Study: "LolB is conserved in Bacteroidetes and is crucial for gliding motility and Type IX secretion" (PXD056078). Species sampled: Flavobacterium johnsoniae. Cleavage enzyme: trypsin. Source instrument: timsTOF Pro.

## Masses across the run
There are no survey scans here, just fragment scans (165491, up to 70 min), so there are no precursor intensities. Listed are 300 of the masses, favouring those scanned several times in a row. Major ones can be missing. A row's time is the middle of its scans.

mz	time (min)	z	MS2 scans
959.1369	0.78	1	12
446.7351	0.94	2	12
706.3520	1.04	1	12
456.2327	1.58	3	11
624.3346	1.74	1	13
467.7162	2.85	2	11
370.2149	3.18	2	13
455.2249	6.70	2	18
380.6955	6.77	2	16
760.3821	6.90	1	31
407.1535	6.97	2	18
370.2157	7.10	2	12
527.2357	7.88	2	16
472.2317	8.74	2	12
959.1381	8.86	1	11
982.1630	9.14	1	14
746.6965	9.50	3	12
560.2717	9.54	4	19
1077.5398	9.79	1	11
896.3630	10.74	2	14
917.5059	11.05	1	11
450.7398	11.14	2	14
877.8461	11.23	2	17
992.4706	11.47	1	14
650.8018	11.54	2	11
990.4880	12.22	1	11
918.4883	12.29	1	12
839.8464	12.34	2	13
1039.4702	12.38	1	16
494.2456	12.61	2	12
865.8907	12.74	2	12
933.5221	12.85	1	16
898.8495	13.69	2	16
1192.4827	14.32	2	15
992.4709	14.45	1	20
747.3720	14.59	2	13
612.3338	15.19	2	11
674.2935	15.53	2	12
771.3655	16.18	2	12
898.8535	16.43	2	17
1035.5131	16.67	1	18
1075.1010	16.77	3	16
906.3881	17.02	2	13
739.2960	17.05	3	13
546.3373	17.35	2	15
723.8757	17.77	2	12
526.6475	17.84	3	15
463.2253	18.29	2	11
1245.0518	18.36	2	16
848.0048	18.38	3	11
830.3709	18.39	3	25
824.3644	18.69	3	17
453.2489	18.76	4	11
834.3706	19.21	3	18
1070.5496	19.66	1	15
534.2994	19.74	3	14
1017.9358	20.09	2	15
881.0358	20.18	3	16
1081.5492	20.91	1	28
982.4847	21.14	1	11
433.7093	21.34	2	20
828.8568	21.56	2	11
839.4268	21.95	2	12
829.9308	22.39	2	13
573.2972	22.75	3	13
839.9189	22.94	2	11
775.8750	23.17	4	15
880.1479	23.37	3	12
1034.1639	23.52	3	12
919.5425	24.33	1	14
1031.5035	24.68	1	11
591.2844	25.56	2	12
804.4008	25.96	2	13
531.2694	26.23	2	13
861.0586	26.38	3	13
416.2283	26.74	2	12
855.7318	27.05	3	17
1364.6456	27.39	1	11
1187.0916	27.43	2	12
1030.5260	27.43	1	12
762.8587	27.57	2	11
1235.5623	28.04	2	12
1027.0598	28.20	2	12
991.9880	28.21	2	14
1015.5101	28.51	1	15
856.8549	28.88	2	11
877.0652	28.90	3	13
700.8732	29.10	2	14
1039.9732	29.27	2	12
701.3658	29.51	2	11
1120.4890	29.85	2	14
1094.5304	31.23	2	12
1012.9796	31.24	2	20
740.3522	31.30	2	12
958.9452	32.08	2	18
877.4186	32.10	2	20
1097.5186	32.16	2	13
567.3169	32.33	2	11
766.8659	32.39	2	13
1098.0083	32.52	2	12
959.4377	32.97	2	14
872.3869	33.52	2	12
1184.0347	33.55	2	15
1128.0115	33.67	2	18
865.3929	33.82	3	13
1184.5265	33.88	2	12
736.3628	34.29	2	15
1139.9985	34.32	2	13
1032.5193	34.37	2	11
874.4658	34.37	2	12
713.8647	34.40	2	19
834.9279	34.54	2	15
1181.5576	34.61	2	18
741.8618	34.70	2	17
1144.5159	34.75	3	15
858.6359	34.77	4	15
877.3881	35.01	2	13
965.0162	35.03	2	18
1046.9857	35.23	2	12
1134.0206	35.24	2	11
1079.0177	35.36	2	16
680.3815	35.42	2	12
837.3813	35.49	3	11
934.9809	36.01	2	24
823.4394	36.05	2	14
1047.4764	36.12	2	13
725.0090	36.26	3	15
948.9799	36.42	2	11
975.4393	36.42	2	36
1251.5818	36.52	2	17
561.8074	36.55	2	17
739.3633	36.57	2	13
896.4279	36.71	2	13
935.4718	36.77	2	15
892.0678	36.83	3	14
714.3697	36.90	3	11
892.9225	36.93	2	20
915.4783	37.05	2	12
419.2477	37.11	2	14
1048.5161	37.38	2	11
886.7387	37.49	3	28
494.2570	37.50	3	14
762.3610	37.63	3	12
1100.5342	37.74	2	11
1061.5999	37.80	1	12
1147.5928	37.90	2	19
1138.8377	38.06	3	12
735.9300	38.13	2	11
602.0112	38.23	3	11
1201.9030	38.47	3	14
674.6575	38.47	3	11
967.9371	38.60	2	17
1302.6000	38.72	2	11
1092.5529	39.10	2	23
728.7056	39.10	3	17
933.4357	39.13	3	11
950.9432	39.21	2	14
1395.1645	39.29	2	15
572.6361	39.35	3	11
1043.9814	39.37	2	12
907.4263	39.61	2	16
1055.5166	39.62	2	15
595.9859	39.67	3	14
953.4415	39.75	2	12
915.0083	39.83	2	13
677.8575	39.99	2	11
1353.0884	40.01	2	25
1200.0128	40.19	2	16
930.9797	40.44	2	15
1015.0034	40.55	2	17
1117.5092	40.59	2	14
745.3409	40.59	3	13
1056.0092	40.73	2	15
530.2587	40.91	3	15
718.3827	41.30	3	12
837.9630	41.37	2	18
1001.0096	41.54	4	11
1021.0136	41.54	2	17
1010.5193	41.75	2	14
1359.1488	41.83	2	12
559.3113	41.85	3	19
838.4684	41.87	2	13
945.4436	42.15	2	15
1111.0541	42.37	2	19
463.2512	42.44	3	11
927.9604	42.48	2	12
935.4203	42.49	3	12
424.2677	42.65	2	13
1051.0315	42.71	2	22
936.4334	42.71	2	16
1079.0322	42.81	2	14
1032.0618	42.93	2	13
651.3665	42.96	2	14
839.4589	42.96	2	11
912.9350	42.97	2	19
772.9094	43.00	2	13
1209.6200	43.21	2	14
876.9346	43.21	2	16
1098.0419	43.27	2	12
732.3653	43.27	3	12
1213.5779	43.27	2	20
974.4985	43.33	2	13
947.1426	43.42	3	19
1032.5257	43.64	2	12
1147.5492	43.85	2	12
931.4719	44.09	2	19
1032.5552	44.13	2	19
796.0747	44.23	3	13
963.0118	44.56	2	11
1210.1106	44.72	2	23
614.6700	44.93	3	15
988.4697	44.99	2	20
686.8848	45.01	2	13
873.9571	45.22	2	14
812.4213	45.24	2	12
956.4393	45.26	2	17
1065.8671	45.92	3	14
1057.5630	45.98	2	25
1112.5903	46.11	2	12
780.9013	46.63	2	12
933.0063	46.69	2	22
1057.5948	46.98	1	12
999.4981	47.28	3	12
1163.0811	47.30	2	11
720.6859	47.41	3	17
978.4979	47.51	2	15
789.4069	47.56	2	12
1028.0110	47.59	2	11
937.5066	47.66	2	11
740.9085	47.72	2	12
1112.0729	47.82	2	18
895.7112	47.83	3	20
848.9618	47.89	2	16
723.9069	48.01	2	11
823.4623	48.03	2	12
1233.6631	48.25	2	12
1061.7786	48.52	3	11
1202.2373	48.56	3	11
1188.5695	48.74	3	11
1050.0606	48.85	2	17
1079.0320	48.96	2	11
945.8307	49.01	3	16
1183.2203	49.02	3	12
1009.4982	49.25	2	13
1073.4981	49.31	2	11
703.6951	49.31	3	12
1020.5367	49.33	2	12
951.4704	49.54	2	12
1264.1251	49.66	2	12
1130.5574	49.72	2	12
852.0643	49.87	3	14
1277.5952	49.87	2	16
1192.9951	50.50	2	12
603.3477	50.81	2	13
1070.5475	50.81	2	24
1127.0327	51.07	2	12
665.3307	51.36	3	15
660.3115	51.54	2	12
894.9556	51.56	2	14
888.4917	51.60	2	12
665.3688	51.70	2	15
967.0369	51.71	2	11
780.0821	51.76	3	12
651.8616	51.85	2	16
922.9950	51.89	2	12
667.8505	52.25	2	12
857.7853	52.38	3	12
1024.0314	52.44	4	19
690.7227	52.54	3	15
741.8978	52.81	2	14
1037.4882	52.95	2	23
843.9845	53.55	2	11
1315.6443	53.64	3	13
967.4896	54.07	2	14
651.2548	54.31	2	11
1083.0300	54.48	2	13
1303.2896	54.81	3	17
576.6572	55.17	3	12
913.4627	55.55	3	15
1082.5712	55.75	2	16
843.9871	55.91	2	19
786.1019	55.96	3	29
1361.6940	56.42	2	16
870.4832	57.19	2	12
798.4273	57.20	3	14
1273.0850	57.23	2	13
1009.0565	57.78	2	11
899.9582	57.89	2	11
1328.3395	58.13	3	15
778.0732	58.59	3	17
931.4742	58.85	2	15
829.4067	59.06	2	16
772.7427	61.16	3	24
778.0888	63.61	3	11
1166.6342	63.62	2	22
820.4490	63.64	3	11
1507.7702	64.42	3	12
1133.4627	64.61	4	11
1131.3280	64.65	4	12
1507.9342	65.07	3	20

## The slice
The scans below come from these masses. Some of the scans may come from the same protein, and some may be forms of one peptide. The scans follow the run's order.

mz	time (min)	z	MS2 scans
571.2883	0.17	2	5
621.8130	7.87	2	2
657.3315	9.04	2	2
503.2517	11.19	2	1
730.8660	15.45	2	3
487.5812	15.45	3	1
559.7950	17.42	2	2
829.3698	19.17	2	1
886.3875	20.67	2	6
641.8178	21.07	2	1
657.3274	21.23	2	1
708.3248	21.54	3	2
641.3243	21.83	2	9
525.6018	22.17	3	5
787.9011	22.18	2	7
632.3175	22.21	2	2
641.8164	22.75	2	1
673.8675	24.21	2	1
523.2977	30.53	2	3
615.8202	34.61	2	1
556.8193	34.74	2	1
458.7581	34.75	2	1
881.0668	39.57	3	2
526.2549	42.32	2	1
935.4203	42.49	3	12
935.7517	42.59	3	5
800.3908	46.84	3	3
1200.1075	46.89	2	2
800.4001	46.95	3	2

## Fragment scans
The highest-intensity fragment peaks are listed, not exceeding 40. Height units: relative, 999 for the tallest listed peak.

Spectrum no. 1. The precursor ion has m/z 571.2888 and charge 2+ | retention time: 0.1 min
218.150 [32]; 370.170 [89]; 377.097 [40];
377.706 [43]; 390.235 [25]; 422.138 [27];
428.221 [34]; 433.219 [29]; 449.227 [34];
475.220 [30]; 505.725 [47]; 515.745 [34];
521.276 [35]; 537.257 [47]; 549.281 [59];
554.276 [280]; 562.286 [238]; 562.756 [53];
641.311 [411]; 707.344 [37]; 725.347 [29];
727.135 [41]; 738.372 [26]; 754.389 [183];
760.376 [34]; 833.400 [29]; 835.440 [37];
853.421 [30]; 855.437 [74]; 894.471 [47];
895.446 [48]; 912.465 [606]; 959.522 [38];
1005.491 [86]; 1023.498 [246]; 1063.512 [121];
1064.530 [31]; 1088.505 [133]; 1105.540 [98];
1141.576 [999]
Best hit: TQGTLSHANGR [0.99]
What each peak is:
370.170 → b4-H2O
377.706 → y7 2+
428.221 → y8 2+
475.220 → b10-H2O 2+
537.257 → y5-NH3
554.276 → y5
562.286 → prec-H2O 2+
641.311 → y6
707.344 → b7-H2O
725.347 → b7
754.389 → y7
855.437 → y8
894.471 → y9-H2O
895.446 → y9-NH3
912.465 → y9
1023.498 → y10-NH3

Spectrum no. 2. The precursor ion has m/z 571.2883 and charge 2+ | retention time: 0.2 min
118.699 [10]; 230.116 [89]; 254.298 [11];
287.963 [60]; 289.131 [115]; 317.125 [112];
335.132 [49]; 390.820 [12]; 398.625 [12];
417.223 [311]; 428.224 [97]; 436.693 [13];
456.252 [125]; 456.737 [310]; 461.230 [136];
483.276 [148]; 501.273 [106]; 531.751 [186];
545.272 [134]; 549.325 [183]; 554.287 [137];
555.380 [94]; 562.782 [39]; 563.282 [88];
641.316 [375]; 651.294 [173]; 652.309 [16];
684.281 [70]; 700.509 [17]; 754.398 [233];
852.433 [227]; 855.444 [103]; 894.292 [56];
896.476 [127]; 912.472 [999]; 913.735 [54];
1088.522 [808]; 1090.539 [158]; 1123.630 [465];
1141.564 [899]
The same precursor as scan 1 and at about the same time. Recurring here: that scan's y5, y6, y7, y8, y8 2+ and y9.
Best hit: TQGTLSHANGR [0.99]
What each peak is:
230.116 → b2
417.223 → y4
428.224 → y8 2+
456.737 → y9 2+
501.273 → b5
554.287 → y5
562.782 → prec-NH3 2+
641.316 → y6
754.398 → y7
855.444 → y8
912.472 → y9

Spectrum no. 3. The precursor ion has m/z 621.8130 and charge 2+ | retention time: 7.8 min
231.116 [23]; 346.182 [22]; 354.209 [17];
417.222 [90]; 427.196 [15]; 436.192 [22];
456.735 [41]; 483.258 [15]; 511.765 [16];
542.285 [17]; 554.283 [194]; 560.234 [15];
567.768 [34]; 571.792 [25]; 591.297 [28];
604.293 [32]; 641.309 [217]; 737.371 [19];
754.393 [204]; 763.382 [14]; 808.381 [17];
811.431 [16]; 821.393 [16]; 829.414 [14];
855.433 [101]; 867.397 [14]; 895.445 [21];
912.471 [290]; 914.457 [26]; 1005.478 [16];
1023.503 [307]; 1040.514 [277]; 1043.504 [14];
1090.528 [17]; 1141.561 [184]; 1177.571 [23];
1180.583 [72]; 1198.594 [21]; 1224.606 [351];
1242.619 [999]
Relative to scan 1, this peptide measures about 101.05 Da heavier. Shared peaks include scan 1's y5, y6, y7, y8 and y9.
Best hit: TTQGTLSHANGR [0.99]
What each peak is:
346.182 → y3
417.222 → y4
456.735 → y9 2+
511.765 → y10-H2O 2+
554.283 → y5
641.309 → y6
737.371 → y7-NH3
754.393 → y7
808.381 → b8-H2O
855.433 → y8
895.445 → y9-NH3
912.471 → y9
1023.503 → y10-NH3
1040.514 → y10
1141.561 → y11
1242.619 → prec

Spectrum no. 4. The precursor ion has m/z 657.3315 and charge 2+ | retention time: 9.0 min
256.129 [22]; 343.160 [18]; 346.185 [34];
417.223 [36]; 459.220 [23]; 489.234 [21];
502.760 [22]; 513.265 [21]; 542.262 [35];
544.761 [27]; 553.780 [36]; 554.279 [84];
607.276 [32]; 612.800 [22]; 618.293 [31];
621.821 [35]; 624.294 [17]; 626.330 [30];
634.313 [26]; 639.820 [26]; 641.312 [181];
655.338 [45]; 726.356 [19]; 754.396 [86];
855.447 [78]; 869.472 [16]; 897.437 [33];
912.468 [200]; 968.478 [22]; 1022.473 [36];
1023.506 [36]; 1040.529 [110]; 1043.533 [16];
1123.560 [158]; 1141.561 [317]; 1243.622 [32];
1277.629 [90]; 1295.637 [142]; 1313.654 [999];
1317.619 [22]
Against scan 3, this peptide measures about 71.04 Da heavier. The peaks in common include scan 3's y4, y5, y6, y7, y8, y9, y10 and y11.
Best hit: ATTQGTLSHANGR [0.99]
What each peak is:
256.129 → b3-H2O
346.185 → y3
417.223 → y4
459.220 → b5
542.262 → b6-H2O
554.279 → y5
612.800 → y12-H2O 2+
621.821 → y12 2+
624.294 → y6-NH3
641.312 → y6
655.338 → b7-H2O
754.396 → y7
855.447 → y8
897.437 → b9
912.468 → y9
968.478 → b10
1023.506 → y10-NH3
1040.529 → y10
1123.560 → y11-H2O
1141.561 → y11
1313.654 → prec

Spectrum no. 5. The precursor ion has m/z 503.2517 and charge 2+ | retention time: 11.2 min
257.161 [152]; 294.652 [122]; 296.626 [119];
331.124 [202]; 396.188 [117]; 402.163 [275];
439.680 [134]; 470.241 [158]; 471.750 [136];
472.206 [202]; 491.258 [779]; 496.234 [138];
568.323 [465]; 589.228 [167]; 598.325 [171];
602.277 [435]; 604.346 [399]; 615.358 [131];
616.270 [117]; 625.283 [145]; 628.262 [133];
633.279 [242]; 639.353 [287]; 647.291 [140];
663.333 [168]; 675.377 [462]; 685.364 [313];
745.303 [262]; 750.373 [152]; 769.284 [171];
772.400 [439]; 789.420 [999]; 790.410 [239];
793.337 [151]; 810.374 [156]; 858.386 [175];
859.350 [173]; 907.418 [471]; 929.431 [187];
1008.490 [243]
Best hit: SENALSTQR [0.99]
What each peak is:
331.124 → b3
402.163 → b4
491.258 → y4
602.277 → b6
604.346 → y5
675.377 → y6
772.400 → y7-NH3
789.420 → y7

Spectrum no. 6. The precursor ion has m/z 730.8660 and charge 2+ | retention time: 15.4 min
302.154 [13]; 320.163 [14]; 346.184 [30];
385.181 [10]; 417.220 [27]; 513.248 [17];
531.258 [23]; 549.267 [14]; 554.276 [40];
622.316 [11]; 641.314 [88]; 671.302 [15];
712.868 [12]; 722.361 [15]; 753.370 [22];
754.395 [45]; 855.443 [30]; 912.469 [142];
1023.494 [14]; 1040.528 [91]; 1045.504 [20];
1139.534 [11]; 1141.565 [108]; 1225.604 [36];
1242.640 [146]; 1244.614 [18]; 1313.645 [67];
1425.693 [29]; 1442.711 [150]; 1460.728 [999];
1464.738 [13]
Relative to scan 4, this peptide measures about 147.07 Da heavier. Shared peaks include scan 4's y4, y5, y6, y7, y8, y9, y10 and y11.
Best hit: FATTQGTLSHANGR [0.99]
What each peak is:
302.154 → b3-H2O
320.163 → b3
346.184 → y3
417.220 → y4
531.258 → b5-H2O
549.267 → b5
554.276 → y5
641.314 → y6
722.361 → prec-NH3 2+
754.395 → y7
855.443 → y8
912.469 → y9
1023.494 → y10-NH3
1040.528 → y10
1141.565 → y11
1225.604 → y12-NH3
1242.640 → y12
1313.645 → y13
1460.728 → prec

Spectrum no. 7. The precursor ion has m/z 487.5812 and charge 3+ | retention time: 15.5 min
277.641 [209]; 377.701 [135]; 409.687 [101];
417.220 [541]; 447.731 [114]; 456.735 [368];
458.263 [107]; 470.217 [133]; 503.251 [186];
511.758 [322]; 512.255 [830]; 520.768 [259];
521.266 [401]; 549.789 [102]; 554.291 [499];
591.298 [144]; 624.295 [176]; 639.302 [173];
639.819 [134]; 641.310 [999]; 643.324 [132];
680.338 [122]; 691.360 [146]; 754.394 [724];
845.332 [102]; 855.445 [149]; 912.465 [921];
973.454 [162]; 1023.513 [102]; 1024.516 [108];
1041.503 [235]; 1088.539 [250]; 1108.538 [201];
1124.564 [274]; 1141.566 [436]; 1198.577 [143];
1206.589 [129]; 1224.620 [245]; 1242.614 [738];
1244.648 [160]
The same neutral mass as scan 6, in a different charge state and at about the same time. Shared peaks include that scan's y4, y6, y7, y8, y9, y11 and y12.
Best hit: FATTQGTLSHANGR [0.99]
What each peak is:
277.641 → y5 2+
377.701 → y7 2+
417.220 → y4
447.731 → y9-H2O 2+
456.735 → y9 2+
511.758 → y10-H2O 2+
512.255 → y10-NH3 2+
520.768 → y10 2+
641.310 → y6
754.394 → y7
855.445 → y8
912.465 → y9
1141.566 → y11
1242.614 → y12

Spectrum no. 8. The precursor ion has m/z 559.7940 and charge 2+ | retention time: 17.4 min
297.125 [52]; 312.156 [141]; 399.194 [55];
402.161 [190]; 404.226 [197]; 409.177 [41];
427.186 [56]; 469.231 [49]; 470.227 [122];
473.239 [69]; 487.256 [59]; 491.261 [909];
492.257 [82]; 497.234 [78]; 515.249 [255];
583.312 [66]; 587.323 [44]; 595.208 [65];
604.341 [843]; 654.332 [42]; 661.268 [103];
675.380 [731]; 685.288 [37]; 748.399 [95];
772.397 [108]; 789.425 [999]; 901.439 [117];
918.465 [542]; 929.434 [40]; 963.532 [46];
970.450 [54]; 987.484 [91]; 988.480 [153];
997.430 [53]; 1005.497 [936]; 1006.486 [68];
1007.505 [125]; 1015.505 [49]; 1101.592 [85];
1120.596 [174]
Relative to scan 5, this peptide measures about 113.08 Da heavier. Shared peaks include that scan's y4, y5, y6 and y7. Shifted by that mass: scan 5's b4 to 515.249 (b5 here).
Best hit: ISENALSTQR [0.99]
What each peak is:
312.156 → b3-H2O
402.161 → internal-SENA
404.226 → y3
427.186 → b4-NH3
487.256 → a5
491.261 → y4
497.234 → b5-H2O
515.249 → b5
587.323 → y5-NH3
604.341 → y5
675.380 → y6
772.397 → y7-NH3
789.425 → y7
901.439 → y8-NH3
918.465 → y8
987.484 → y9-H2O
988.480 → y9-NH3
1005.497 → y9

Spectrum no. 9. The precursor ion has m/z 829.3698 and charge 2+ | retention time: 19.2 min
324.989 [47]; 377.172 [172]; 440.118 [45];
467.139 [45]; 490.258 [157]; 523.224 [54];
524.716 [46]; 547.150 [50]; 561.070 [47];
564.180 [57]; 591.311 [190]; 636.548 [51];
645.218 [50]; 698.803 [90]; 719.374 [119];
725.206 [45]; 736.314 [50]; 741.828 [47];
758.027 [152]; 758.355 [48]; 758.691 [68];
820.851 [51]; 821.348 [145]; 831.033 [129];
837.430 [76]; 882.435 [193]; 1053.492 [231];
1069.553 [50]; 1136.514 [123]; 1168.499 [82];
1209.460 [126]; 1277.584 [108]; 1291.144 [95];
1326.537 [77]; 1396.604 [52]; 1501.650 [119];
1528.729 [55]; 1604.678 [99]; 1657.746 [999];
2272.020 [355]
Best hit: FNNNDGNYQTIDSR [0.99]
What each peak is:
377.172 → y3
490.258 → y4
591.311 → y5
645.218 → b6-NH3
698.803 → y12 2+
719.374 → y6
820.851 → prec-NH3 2+
882.435 → y7
1053.492 → y9
1396.604 → b12

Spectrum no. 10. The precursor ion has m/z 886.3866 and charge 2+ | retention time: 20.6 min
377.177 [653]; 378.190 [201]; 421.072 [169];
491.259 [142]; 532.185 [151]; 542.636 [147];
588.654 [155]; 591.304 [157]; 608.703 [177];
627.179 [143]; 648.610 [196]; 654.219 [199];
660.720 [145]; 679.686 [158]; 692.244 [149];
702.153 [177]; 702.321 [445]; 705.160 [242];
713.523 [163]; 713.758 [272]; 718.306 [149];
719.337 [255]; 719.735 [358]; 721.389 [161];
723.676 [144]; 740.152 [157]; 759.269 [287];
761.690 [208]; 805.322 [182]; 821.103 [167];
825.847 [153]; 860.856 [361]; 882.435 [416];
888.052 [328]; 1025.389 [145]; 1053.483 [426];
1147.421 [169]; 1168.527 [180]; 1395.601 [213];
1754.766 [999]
Relative to scan 9, the neutral mass is about 114.03 Da heavier. Recurring here: that scan's y3, y5, y7 and y9.
Best hit: NFNNNDGNYQTIDSR [0.85]; none of these [0.15]
What each peak is:
377.177 → y3
591.304 → y5
759.269 → b7-NH3
882.435 → y7
1053.483 → y9
1168.527 → y10
1395.601 → b12

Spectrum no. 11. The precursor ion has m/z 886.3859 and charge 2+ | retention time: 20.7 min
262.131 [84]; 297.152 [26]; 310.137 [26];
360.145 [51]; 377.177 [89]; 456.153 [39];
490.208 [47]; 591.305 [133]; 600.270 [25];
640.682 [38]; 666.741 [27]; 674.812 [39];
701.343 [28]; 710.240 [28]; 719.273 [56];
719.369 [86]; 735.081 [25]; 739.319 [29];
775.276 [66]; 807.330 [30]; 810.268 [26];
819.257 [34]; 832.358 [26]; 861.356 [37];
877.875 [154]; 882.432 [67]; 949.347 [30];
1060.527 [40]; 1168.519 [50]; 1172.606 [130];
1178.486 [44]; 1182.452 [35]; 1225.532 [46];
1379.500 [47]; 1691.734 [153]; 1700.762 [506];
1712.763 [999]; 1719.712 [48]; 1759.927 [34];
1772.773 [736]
Same precursor as scan 10 and at about the same time. Shared peaks include that scan's y3, y5, y7 and y10.
Best hit: NFNNNDGNYQTIDSR [0.99]
What each peak is:
360.145 → y3-NH3
377.177 → y3
490.208 → b4
591.305 → y5
719.273 → b6
719.369 → y6
877.875 → prec-NH3 2+
882.432 → y7
1168.519 → y10

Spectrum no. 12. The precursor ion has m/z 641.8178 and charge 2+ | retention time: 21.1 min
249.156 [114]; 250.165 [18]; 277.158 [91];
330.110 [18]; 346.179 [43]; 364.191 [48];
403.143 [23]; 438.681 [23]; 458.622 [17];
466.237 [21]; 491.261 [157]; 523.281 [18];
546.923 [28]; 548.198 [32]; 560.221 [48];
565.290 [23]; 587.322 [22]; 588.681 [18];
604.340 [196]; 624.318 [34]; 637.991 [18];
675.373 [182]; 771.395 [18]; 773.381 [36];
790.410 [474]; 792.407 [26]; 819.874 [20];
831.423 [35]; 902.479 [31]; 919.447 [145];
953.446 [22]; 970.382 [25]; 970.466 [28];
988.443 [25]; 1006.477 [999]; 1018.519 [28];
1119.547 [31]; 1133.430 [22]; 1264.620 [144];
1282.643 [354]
Against scan 8, this peptide measures about 164.05 Da heavier. Shared peaks include scan 8's y4, y5 and y6.
Best hit: YISEN(+0.98)ALSTQR [0.99]
What each peak is:
249.156 → a2
277.158 → b2
346.179 → b3-H2O
364.191 → b3
403.143 → internal-SEN(+0.98)A
491.261 → y4
587.322 → y5-NH3
604.340 → y5
675.373 → y6
773.381 → y7-NH3
790.410 → y7
919.447 → y8
1006.477 → y9
1119.547 → y10

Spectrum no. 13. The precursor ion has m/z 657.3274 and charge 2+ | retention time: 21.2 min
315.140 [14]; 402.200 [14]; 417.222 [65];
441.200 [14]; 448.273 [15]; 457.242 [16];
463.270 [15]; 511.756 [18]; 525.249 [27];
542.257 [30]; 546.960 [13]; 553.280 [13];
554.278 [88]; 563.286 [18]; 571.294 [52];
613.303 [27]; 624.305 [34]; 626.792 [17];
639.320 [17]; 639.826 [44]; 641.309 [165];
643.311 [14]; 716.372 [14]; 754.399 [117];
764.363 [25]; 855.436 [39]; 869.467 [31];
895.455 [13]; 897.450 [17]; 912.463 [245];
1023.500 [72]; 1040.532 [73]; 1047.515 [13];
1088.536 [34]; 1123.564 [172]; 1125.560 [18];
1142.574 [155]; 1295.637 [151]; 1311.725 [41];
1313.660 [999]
Same precursor as scan 4, but 12 min later. Recurring here: scan 4's b9, y4, y5, y6, y7, y8, y9 and y10.
Best hit: ATTQGTLSHANGR [0.99]
What each peak is:
402.200 → b4
417.222 → y4
511.756 → y10-H2O 2+
542.257 → b6-H2O
554.278 → y5
571.294 → y11 2+
613.303 → y12-NH3 2+
641.309 → y6
754.399 → y7
855.436 → y8
895.455 → y9-NH3
897.450 → b9
912.463 → y9
1023.500 → y10-NH3
1040.532 → y10
1123.564 → y11-H2O
1313.660 → prec

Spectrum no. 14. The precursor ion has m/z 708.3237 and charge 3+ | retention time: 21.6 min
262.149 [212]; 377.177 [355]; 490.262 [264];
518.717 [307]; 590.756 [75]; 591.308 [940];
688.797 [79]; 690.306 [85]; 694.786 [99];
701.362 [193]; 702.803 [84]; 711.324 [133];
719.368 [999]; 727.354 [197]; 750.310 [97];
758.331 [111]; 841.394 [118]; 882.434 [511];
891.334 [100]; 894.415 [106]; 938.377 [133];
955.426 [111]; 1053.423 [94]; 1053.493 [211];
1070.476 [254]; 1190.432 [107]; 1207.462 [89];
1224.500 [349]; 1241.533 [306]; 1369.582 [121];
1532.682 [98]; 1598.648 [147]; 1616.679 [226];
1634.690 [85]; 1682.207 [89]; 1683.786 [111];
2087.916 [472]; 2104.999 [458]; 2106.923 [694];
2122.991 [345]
Compared with scan 10, this peptide measures about 351.19 Da heavier. The peaks in common include scan 10's y3, y5, y7 and y9.
Best hit: TLHNFNNNDGNYQTIDSR [0.99]
What each peak is:
262.149 → y2
377.177 → y3
490.262 → y4
591.308 → y5
690.306 → y12-NH3 2+
701.362 → y6-H2O
702.803 → b12 2+
719.368 → y6
727.354 → b6
841.394 → b7
882.434 → y7
955.426 → b8
1053.423 → b9-NH3
1053.493 → y9
1070.476 → b9
1224.500 → b11-NH3
1241.533 → b11
1616.679 → b14-NH3

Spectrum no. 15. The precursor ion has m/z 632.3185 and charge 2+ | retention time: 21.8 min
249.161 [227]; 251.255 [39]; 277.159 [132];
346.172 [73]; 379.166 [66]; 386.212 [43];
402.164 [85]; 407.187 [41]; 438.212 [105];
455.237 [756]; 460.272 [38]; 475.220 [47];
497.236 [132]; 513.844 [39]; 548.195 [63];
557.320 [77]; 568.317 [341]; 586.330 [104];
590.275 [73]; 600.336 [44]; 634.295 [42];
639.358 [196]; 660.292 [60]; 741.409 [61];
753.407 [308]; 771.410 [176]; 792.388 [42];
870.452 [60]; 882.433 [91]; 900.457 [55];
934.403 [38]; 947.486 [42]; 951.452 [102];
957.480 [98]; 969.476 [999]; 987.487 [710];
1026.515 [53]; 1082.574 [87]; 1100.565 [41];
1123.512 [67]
Against scan 12, this peptide measures about 19.00 Da lighter. The peaks in common include that scan's b2. Shifted by that mass: that scan's y7 to 771.410, y8 to 900.457, y9 to 987.487, y10 to 1100.565.
Best hit: YISENALST(-18.01)QR [0.80]; YISENALS(-18.01)TQR [0.10]; none of these [0.10]
What each peak is (top candidate):
249.161 → a2
277.159 → b2
346.172 → b3-H2O
386.212 → y3
402.164 → internal-SENA
455.237 → y4-H2O
475.220 → b4-H2O
568.317 → y5-H2O
586.330 → y5
639.358 → y6-H2O
660.292 → b6-H2O
753.407 → y7-H2O
771.410 → y7
882.433 → y8-H2O
900.457 → y8
969.476 → y9-H2O
987.487 → y9
1082.574 → y10-H2O
1100.565 → y10

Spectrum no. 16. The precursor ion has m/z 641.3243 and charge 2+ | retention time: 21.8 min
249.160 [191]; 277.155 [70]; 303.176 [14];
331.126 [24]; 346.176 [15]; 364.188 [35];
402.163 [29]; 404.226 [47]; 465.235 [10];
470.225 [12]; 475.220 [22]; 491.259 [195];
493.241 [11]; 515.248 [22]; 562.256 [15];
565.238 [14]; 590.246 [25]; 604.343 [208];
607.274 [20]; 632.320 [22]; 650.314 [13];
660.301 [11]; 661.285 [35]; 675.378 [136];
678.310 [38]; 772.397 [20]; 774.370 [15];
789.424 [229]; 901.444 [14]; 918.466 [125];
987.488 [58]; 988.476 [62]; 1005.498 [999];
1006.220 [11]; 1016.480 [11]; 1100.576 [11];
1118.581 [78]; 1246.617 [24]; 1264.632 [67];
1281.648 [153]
Relative to scan 12, the neutral mass is about 0.99 Da lighter. Shared peaks include that scan's b2, b3, y4, y5 and y6. Moved by the same mass: that scan's y7 to 789.424, y8 to 918.466, y9 to 1005.498, y10 to 1118.581.
Best hit: YISENALSTQR [0.99]
What each peak is:
249.160 → a2
277.155 → b2
303.176 → y2
331.126 → internal-SEN
346.176 → b3-H2O
364.188 → b3
402.163 → internal-SENA
404.226 → y3
475.220 → b4-H2O
491.259 → y4
590.246 → b5-NH3
604.343 → y5
607.274 → b5
632.320 → prec-H2O 2+
650.314 → a6
660.301 → b6-H2O
661.285 → b6-NH3
675.378 → y6
678.310 → b6
772.397 → y7-NH3
774.370 → b7-NH3
789.424 → y7
901.444 → y8-NH3
918.466 → y8
987.488 → y9-H2O
988.476 → y9-NH3
1005.498 → y9
1100.576 → y10-H2O
1118.581 → y10
1281.648 → prec

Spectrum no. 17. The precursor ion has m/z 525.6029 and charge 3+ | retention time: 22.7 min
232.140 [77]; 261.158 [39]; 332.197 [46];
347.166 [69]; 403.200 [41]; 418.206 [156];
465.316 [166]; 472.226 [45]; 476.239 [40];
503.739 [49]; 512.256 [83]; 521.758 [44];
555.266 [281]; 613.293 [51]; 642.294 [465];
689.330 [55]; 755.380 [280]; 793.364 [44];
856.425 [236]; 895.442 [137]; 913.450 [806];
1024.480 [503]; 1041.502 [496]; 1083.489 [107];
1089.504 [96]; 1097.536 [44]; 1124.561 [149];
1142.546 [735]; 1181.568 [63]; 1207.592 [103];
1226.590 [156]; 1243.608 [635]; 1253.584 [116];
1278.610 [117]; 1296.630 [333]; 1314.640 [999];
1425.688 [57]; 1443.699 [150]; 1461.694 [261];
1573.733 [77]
Best hit: IFATTQGTLSHAN(+0.98)GR [0.98]
What each peak is:
232.140 → y2
261.158 → b2
332.197 → b3
347.166 → y3
418.206 → y4
512.256 → y10-H2O 2+
555.266 → y5
613.293 → y12-H2O 2+
642.294 → y6
755.380 → y7
856.425 → y8
895.442 → y9-H2O
913.450 → y9
1024.480 → y10-NH3
1041.502 → y10
1124.561 → y11-H2O
1142.546 → y11
1226.590 → y12-NH3
1243.608 → y12
1296.630 → y13-H2O
1314.640 → y13
1443.699 → y14-H2O
1461.694 → y14

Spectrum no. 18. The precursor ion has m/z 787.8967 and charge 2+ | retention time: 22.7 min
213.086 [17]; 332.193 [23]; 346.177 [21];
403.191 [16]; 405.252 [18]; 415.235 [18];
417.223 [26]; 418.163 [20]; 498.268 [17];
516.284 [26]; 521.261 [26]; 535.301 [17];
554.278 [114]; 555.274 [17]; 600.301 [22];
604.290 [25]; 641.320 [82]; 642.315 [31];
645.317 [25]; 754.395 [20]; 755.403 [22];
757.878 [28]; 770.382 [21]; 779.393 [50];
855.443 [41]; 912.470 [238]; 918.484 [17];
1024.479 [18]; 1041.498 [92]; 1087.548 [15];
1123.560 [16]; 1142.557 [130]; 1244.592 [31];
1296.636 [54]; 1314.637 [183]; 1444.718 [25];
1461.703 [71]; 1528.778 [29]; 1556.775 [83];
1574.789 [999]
The same neutral mass as scan 17, at another charge and at about the same time. A modification may sit on another residue here, which would move the fragments between the two sites. Shared peaks include scan 17's b3, y10, y11, y13 and y14.
Best hit: IFATTQ(+0.98)GTLSHANGR [0.99]
What each peak is:
332.193 → b3
346.177 → y3
415.235 → b4-H2O
417.223 → y4
516.284 → b5-H2O
521.261 → y10 2+
554.278 → y5
641.320 → y6
645.317 → b6-H2O
754.395 → y7
779.393 → prec-NH3 2+
855.443 → y8
912.470 → y9
1024.479 → y10-NH3
1041.498 → y10
1142.557 → y11
1296.636 → y13-H2O
1314.637 → y13
1461.703 → y14
1574.789 → prec

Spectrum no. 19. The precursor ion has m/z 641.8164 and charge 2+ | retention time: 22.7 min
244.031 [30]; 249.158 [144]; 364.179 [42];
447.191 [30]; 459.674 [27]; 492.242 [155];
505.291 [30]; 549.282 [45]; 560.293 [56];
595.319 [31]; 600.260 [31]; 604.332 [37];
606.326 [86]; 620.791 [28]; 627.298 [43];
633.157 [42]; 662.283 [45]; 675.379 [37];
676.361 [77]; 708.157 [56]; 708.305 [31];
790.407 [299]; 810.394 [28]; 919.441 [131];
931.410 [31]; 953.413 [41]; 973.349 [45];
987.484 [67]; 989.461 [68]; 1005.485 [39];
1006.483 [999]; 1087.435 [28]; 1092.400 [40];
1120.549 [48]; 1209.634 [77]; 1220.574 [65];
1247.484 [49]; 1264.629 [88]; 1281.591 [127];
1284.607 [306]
Same precursor as scan 12, but 2 min later. A modification may sit on another residue here, which would move the fragments between the two sites. Shared peaks include scan 12's y7, y8 and y9.
Best hit: YISENALSTQ(+0.98)R [0.90]
What each peak is:
249.158 → a2
492.242 → y4
560.293 → y10 2+
676.361 → y6
790.407 → y7
919.441 → y8
989.461 → y9-NH3
1006.483 → y9

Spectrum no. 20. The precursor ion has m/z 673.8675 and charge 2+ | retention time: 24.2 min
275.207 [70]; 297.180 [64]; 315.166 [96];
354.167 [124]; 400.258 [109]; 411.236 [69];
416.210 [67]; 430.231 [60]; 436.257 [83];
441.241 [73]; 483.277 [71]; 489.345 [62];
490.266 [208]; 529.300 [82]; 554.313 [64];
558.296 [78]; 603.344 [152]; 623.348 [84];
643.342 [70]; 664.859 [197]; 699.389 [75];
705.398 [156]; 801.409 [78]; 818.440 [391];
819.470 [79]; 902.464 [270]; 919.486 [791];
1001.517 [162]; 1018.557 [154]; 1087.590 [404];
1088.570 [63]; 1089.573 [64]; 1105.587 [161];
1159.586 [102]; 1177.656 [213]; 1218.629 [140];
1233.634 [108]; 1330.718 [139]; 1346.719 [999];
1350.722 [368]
Best hit: IGASVTNTLTNQK [0.99]
What each peak is:
315.166 → internal-VTN
430.231 → internal-TNTL
490.266 → y4
529.300 → b6
603.344 → y5
643.342 → b7
664.859 → prec-H2O 2+
801.409 → y7-NH3
818.440 → y7
902.464 → y8-NH3
919.486 → y8
1001.517 → y9-NH3
1018.557 → y9
1087.590 → y10-H2O
1088.570 → y10-NH3
1089.573 → y10-NH3 M+1
1105.587 → y10
1159.586 → y11-NH3
1233.634 → y12

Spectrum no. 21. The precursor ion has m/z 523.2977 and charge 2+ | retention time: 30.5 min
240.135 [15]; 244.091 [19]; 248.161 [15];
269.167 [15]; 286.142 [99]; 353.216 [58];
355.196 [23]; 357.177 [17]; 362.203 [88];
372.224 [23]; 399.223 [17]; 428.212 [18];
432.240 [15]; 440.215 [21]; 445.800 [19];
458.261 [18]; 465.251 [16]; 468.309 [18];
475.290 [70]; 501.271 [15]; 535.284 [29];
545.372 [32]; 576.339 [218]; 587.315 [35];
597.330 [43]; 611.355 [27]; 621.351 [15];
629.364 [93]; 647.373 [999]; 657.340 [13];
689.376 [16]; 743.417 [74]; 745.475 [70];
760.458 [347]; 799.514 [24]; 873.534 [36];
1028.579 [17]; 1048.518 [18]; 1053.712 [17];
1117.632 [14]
Best hit: GDLIATINTK [0.99]
What each peak is:
248.161 → y2
286.142 → b3
362.203 → y3
372.224 → y7-NH3 2+
399.223 → b4
458.261 → y4-NH3
475.290 → y4
576.339 → y5
629.364 → y6-H2O
647.373 → y6
743.417 → y7-NH3
760.458 → y7
873.534 → y8

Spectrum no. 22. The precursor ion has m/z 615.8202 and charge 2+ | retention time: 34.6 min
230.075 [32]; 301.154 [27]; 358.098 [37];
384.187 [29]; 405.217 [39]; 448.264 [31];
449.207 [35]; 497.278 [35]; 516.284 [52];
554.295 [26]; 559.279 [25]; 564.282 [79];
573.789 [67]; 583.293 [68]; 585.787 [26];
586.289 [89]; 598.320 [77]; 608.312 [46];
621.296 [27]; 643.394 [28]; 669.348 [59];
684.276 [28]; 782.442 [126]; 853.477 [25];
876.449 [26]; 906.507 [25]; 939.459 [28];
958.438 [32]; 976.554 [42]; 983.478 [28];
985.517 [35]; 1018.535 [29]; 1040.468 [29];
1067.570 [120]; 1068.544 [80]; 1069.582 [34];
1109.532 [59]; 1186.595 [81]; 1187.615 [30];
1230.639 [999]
Best hit: no confident match

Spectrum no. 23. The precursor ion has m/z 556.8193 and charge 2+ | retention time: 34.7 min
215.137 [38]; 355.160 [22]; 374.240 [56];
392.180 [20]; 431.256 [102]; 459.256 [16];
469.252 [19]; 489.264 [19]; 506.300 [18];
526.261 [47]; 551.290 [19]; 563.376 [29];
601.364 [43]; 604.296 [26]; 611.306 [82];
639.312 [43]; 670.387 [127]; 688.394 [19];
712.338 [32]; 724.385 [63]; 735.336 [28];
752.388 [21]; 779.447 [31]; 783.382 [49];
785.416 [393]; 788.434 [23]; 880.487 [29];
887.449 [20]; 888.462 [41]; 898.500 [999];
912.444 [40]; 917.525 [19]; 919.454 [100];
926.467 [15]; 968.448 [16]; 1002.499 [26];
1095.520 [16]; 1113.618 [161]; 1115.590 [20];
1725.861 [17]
Best hit: TILDS(-18.01)GIGGGLK [0.70]; TILD(-18.01)SGIGGGLK [0.15]
What each peak is (top candidate):
215.137 → b2
355.160 → internal-LDS(-18.01)G
374.240 → y4
431.256 → y5
506.300 → y11 2+
551.290 → b6-H2O
601.364 → y7
670.387 → y8
785.416 → y9
880.487 → y10-H2O
898.500 → y10

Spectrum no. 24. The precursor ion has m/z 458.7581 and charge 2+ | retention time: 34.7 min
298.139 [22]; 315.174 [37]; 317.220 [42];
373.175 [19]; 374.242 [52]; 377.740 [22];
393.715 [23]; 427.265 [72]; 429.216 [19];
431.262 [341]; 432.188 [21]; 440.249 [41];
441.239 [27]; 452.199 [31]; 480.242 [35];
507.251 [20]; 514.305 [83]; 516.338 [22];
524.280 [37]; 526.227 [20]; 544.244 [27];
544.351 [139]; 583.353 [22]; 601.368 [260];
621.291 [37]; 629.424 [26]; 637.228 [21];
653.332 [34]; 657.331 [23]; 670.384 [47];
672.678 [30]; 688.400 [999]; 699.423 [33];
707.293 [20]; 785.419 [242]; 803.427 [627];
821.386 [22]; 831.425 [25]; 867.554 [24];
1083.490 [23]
Best hit: LDSGIGGGLK [0.99]
What each peak is:
298.139 → b3-H2O
317.220 → y3
373.175 → b4
374.242 → y4
431.262 → y5
544.351 → y6
601.368 → y7
657.331 → b8
670.384 → y8-H2O
688.400 → y8
785.419 → y9-H2O
803.427 → y9

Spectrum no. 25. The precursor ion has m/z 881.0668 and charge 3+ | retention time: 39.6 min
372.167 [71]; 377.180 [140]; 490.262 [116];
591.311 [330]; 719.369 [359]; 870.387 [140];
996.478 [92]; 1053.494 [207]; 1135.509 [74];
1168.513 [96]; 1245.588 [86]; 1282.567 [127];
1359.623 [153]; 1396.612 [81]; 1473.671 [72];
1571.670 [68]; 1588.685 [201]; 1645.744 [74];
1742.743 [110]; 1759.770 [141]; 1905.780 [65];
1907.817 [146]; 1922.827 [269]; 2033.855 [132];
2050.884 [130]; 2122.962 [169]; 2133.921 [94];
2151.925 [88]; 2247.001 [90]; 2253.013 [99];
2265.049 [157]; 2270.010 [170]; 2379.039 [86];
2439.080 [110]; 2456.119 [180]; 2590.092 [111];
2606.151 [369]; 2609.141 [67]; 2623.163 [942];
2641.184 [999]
Against scan 14, the neutral mass is about 518.23 Da heavier. Shared peaks include that scan's y3, y4, y5, y6 and y9. Moved by the same mass: scan 14's b6 to 1245.588 (b10 here), b7 to 1359.623 (b11 here), b8 to 1473.671 (b12 here), b9 to 1588.685 (b13 here), b11 to 1759.770 (b15 here).
Best hit: ANWFTLHNFNNNDGNYQTIDSR [0.99]
What each peak is:
372.167 → b3
377.180 → y3
490.262 → y4
591.311 → y5
719.369 → y6
996.478 → y8
1053.494 → y9
1135.509 → y19 2+
1168.513 → y10
1245.588 → b10
1282.567 → y11
1359.623 → b11
1396.612 → y12
1473.671 → b12
1571.670 → b13-NH3
1588.685 → b13
1645.744 → b14
1742.743 → b15-NH3
1759.770 → b15
1905.780 → b16-NH3
1922.827 → b16
2033.855 → b17-NH3
2050.884 → b17
2122.962 → y18
2133.921 → b18-H2O
2151.925 → b18
2247.001 → b19-H2O
2253.013 → y19-NH3
2265.049 → b19
2270.010 → y19
2439.080 → y20-NH3
2456.119 → y20
2641.184 → prec

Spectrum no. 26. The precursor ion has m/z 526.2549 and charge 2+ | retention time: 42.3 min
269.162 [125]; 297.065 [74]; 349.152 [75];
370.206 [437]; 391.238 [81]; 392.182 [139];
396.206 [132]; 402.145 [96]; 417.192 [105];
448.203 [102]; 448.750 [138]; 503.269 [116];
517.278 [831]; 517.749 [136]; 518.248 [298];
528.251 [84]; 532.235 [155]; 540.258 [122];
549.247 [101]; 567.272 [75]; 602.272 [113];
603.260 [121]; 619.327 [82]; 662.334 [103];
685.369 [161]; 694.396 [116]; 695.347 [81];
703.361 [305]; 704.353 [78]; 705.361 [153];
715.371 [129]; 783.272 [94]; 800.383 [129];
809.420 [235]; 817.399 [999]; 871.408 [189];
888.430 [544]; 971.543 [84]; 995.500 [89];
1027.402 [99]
Best hit: YANWFTLH [0.99]
What each peak is:
269.162 → y2
349.152 → b3
370.206 → y3
517.278 → y4
517.749 → prec-NH3 2+
549.247 → internal-NWFT
703.361 → y5
800.383 → y6-NH3
817.399 → y6
871.408 → y7-NH3
888.430 → y7

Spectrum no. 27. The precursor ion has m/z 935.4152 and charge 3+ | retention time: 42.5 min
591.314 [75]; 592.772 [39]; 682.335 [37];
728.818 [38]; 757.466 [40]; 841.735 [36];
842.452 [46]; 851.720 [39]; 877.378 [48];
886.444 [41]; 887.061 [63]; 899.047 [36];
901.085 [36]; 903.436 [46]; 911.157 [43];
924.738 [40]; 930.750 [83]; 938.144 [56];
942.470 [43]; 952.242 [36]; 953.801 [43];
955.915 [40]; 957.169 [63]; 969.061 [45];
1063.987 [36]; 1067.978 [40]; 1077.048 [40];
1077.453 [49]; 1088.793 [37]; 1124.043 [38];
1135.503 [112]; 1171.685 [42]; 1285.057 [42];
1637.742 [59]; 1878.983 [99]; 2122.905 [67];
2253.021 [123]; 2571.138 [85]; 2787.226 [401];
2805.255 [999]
Best hit: YANWFTLHNFNNNDGNYQTIDSR [0.60]; none of these [0.40]
What each peak is:
591.314 → y5
877.378 → y15-H2O 2+
1135.503 → y19 2+
2253.021 → y19-NH3

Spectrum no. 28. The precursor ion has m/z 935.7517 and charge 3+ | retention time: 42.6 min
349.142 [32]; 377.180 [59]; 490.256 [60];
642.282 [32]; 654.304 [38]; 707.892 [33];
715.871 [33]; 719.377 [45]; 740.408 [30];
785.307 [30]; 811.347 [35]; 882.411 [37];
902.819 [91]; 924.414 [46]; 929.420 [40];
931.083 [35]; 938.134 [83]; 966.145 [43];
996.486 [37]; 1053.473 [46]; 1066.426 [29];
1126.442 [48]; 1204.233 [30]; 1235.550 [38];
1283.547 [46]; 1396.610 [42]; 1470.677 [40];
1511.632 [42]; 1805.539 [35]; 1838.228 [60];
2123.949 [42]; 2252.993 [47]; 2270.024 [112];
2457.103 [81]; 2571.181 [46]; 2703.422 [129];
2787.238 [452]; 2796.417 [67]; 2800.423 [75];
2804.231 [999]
Relative to scan 25, this peptide measures about 164.05 Da heavier. Shared peaks include scan 25's y3, y4, y6 and y8.
Best hit: YANWFTLHNFNNN(+0.98)DGNYQTIDSR [0.60]; YANWFTLHNFN(+0.98)NNDGNYQTIDSR [0.20]; none of these [0.20]
What each peak is (top candidate):
377.180 → y3
490.256 → y4
642.282 → y11 2+
719.377 → y6
996.486 → y8
1053.473 → y18-H2O 2+
1283.547 → y11
1511.632 → y13
2123.949 → y18
2252.993 → y19-H2O
2457.103 → y20
2571.181 → y21

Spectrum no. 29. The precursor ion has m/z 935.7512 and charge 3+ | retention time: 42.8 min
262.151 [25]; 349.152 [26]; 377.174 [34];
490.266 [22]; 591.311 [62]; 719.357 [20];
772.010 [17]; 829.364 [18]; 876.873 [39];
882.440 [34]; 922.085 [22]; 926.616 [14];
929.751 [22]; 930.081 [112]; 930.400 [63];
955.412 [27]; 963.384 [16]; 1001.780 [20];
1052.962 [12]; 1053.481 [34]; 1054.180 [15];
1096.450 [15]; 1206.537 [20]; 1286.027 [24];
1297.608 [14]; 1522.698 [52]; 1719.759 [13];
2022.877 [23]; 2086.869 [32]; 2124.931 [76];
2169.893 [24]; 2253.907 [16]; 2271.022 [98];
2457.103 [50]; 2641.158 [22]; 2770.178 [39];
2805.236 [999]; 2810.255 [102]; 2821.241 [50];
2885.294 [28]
Best hit: YANWFTLHN(+0.98)FNNNDGNYQTIDSR [0.50]; YANWFTLHNFNNN(+0.98)DGNYQTIDSR [0.25]; YANWFTLHNFNN(+0.98)NDGNYQTIDSR [0.10]; YANWFTLHNFN(+0.98)NNDGNYQTIDSR [0.10]
What each peak is (top candidate):
262.151 → y2
349.152 → b3
377.174 → y3
490.266 → y4
591.311 → y5
719.357 → y6
829.364 → y14 2+
876.873 → b14 2+
882.440 → y7
929.751 → prec-H2O 3+
930.081 → prec-NH3 3+
955.412 → y16 2+
1053.481 → y9
1206.537 → b20-NH3 2+
2022.877 → y17
2086.869 → b17
2271.022 → y19
2457.103 → y20
2805.236 → prec

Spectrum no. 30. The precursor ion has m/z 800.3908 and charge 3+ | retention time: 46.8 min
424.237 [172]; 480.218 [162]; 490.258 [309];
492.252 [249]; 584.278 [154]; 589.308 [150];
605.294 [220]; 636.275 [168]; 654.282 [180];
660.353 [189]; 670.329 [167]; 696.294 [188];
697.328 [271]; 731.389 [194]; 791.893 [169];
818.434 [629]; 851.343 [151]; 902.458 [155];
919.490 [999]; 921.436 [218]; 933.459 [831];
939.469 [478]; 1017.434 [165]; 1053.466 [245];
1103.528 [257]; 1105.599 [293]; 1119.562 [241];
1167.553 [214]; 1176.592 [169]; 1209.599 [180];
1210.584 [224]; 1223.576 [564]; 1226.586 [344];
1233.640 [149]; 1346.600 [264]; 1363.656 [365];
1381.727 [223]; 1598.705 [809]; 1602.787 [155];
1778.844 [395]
Relative to scan 20, the neutral mass is about 1052.43 Da heavier. The peaks in common include that scan's y4, y7, y8, y10 and y12.
Best hit: IGSDFSFNANIGASVTNTLTNQK [0.90]
What each peak is:
490.258 → y4
818.434 → y7
851.343 → b8-NH3
902.458 → y8-NH3
919.490 → y8
1053.466 → b10
1105.599 → y10
1223.576 → b12
1233.640 → y12
1778.844 → b18-H2O

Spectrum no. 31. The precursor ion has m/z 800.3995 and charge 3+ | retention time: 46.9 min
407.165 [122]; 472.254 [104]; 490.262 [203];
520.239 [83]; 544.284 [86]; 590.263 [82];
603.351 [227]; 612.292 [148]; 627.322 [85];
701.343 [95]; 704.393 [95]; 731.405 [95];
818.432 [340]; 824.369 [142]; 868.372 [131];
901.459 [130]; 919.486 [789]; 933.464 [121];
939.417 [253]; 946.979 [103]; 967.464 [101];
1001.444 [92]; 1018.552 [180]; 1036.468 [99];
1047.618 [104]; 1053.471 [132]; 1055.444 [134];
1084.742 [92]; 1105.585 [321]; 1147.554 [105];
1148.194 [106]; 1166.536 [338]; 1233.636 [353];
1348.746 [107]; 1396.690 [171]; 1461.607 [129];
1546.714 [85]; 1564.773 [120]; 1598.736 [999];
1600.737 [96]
Same precursor as scan 30 and at about the same time. The peaks in common include scan 30's b10, y4, y7, y8, y10 and y12.
Best hit: IGSDFSFNANIGASVTNTLTNQK [0.99]
What each peak is:
472.254 → y4-H2O
490.262 → y4
520.239 → b5
544.284 → y10-H2O 2+
603.351 → y5
704.393 → y6
818.432 → y7
868.372 → b8
901.459 → y8-H2O
919.486 → y8
939.417 → b9
1018.552 → y9
1053.471 → b10
1105.585 → y10
1166.536 → b11
1233.636 → y12

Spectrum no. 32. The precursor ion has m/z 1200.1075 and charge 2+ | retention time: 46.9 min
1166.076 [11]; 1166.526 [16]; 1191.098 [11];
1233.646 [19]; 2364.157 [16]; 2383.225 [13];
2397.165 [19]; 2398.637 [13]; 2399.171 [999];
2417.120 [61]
Best hit: IGSDFSFNANIGASVTNTLTNQK [0.60]; none of these [0.40]
What each peak is:
1166.526 → b11
1191.098 → prec-H2O 2+
1233.646 → y12
2399.171 → prec

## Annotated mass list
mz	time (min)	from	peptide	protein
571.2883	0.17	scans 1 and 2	TQGTLSHANGR	SusC-like TonB-dependent receptor (A5FB67)
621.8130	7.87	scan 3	TTQGTLSHANGR	SusC-like TonB-dependent receptor (A5FB67)
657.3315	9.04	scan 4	ATTQGTLSHANGR	SusC-like TonB-dependent receptor (A5FB67)
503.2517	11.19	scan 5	SENALSTQR	SusC-like TonB-dependent receptor (A5FB67)
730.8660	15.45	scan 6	FATTQGTLSHANGR	SusC-like TonB-dependent receptor (A5FB67)
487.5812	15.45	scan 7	FATTQGTLSHANGR	SusC-like TonB-dependent receptor (A5FB67)
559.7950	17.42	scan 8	ISENALSTQR	SusC-like TonB-dependent receptor (A5FB67)
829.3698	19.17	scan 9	FNNNDGNYQTIDSR	SusC-like TonB-dependent receptor (A5FB67)
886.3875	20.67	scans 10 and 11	NFNNNDGNYQTIDSR	SusC-like TonB-dependent receptor (A5FB67)
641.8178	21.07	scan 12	YISEN(+0.98)ALSTQR	SusC-like TonB-dependent receptor (A5FB67)
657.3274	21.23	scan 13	ATTQGTLSHANGR	SusC-like TonB-dependent receptor (A5FB67)
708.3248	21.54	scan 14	TLHNFNNNDGNYQTIDSR	SusC-like TonB-dependent receptor (A5FB67)
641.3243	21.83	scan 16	YISENALSTQR	SusC-like TonB-dependent receptor (A5FB67)
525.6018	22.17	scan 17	IFATTQGTLSHAN(+0.98)GR	SusC-like TonB-dependent receptor (A5FB67)
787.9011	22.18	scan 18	IFATTQ(+0.98)GTLSHANGR	SusC-like TonB-dependent receptor (A5FB67)
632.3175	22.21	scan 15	YISENALST(-18.01)QR (site uncertain)	SusC-like TonB-dependent receptor (A5FB67)
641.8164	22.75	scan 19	YISENALSTQ(+0.98)R	SusC-like TonB-dependent receptor (A5FB67)
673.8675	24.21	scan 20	IGASVTNTLTNQK	SusC-like TonB-dependent receptor (A5FB67)
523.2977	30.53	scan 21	GDLIATINTK	SusC-like TonB-dependent receptor (A5FB67)
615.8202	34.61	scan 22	unknown	-
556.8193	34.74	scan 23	TILDS(-18.01)GIGGGLK (site uncertain)	SusC-like TonB-dependent receptor (A5FB67)
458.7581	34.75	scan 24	LDSGIGGGLK	SusC-like TonB-dependent receptor (A5FB67)
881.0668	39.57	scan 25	ANWFTLHNFNNNDGNYQTIDSR	SusC-like TonB-dependent receptor (A5FB67)
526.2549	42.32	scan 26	YANWFTLH	SusC-like TonB-dependent receptor (A5FB67)
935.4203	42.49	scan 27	YANWFTLHNFNNNDGNYQTIDSR (uncertain)	SusC-like TonB-dependent receptor (A5FB67), if the peptide is right
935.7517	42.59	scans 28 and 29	YANWFTLHNFNNN(+0.98)DGNYQTIDSR (uncertain)	SusC-like TonB-dependent receptor (A5FB67), if the peptide is right
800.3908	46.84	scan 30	IGSDFSFNANIGASVTNTLTNQK	SusC-like TonB-dependent receptor (A5FB67)
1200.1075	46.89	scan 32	IGSDFSFNANIGASVTNTLTNQK (uncertain)	SusC-like TonB-dependent receptor (A5FB67), if the peptide is right
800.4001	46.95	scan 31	IGSDFSFNANIGASVTNTLTNQK	SusC-like TonB-dependent receptor (A5FB67)

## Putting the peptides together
- Scans 1, 2, 3, 4, 5, 6, 7, 8, 9, 10, 11, 12, 13, 14, 15, 16, 17, 18, 19, 20, 21, 23, 24, 25, 26, 29, 30 and 31: 19 peptides of SusC-like TonB-dependent receptor (Fjoh_4559, A5FB67). These scans cover residues 477-502 and 504-571 of its 1010 residues. Scans 27, 28 and 32 may belong here too.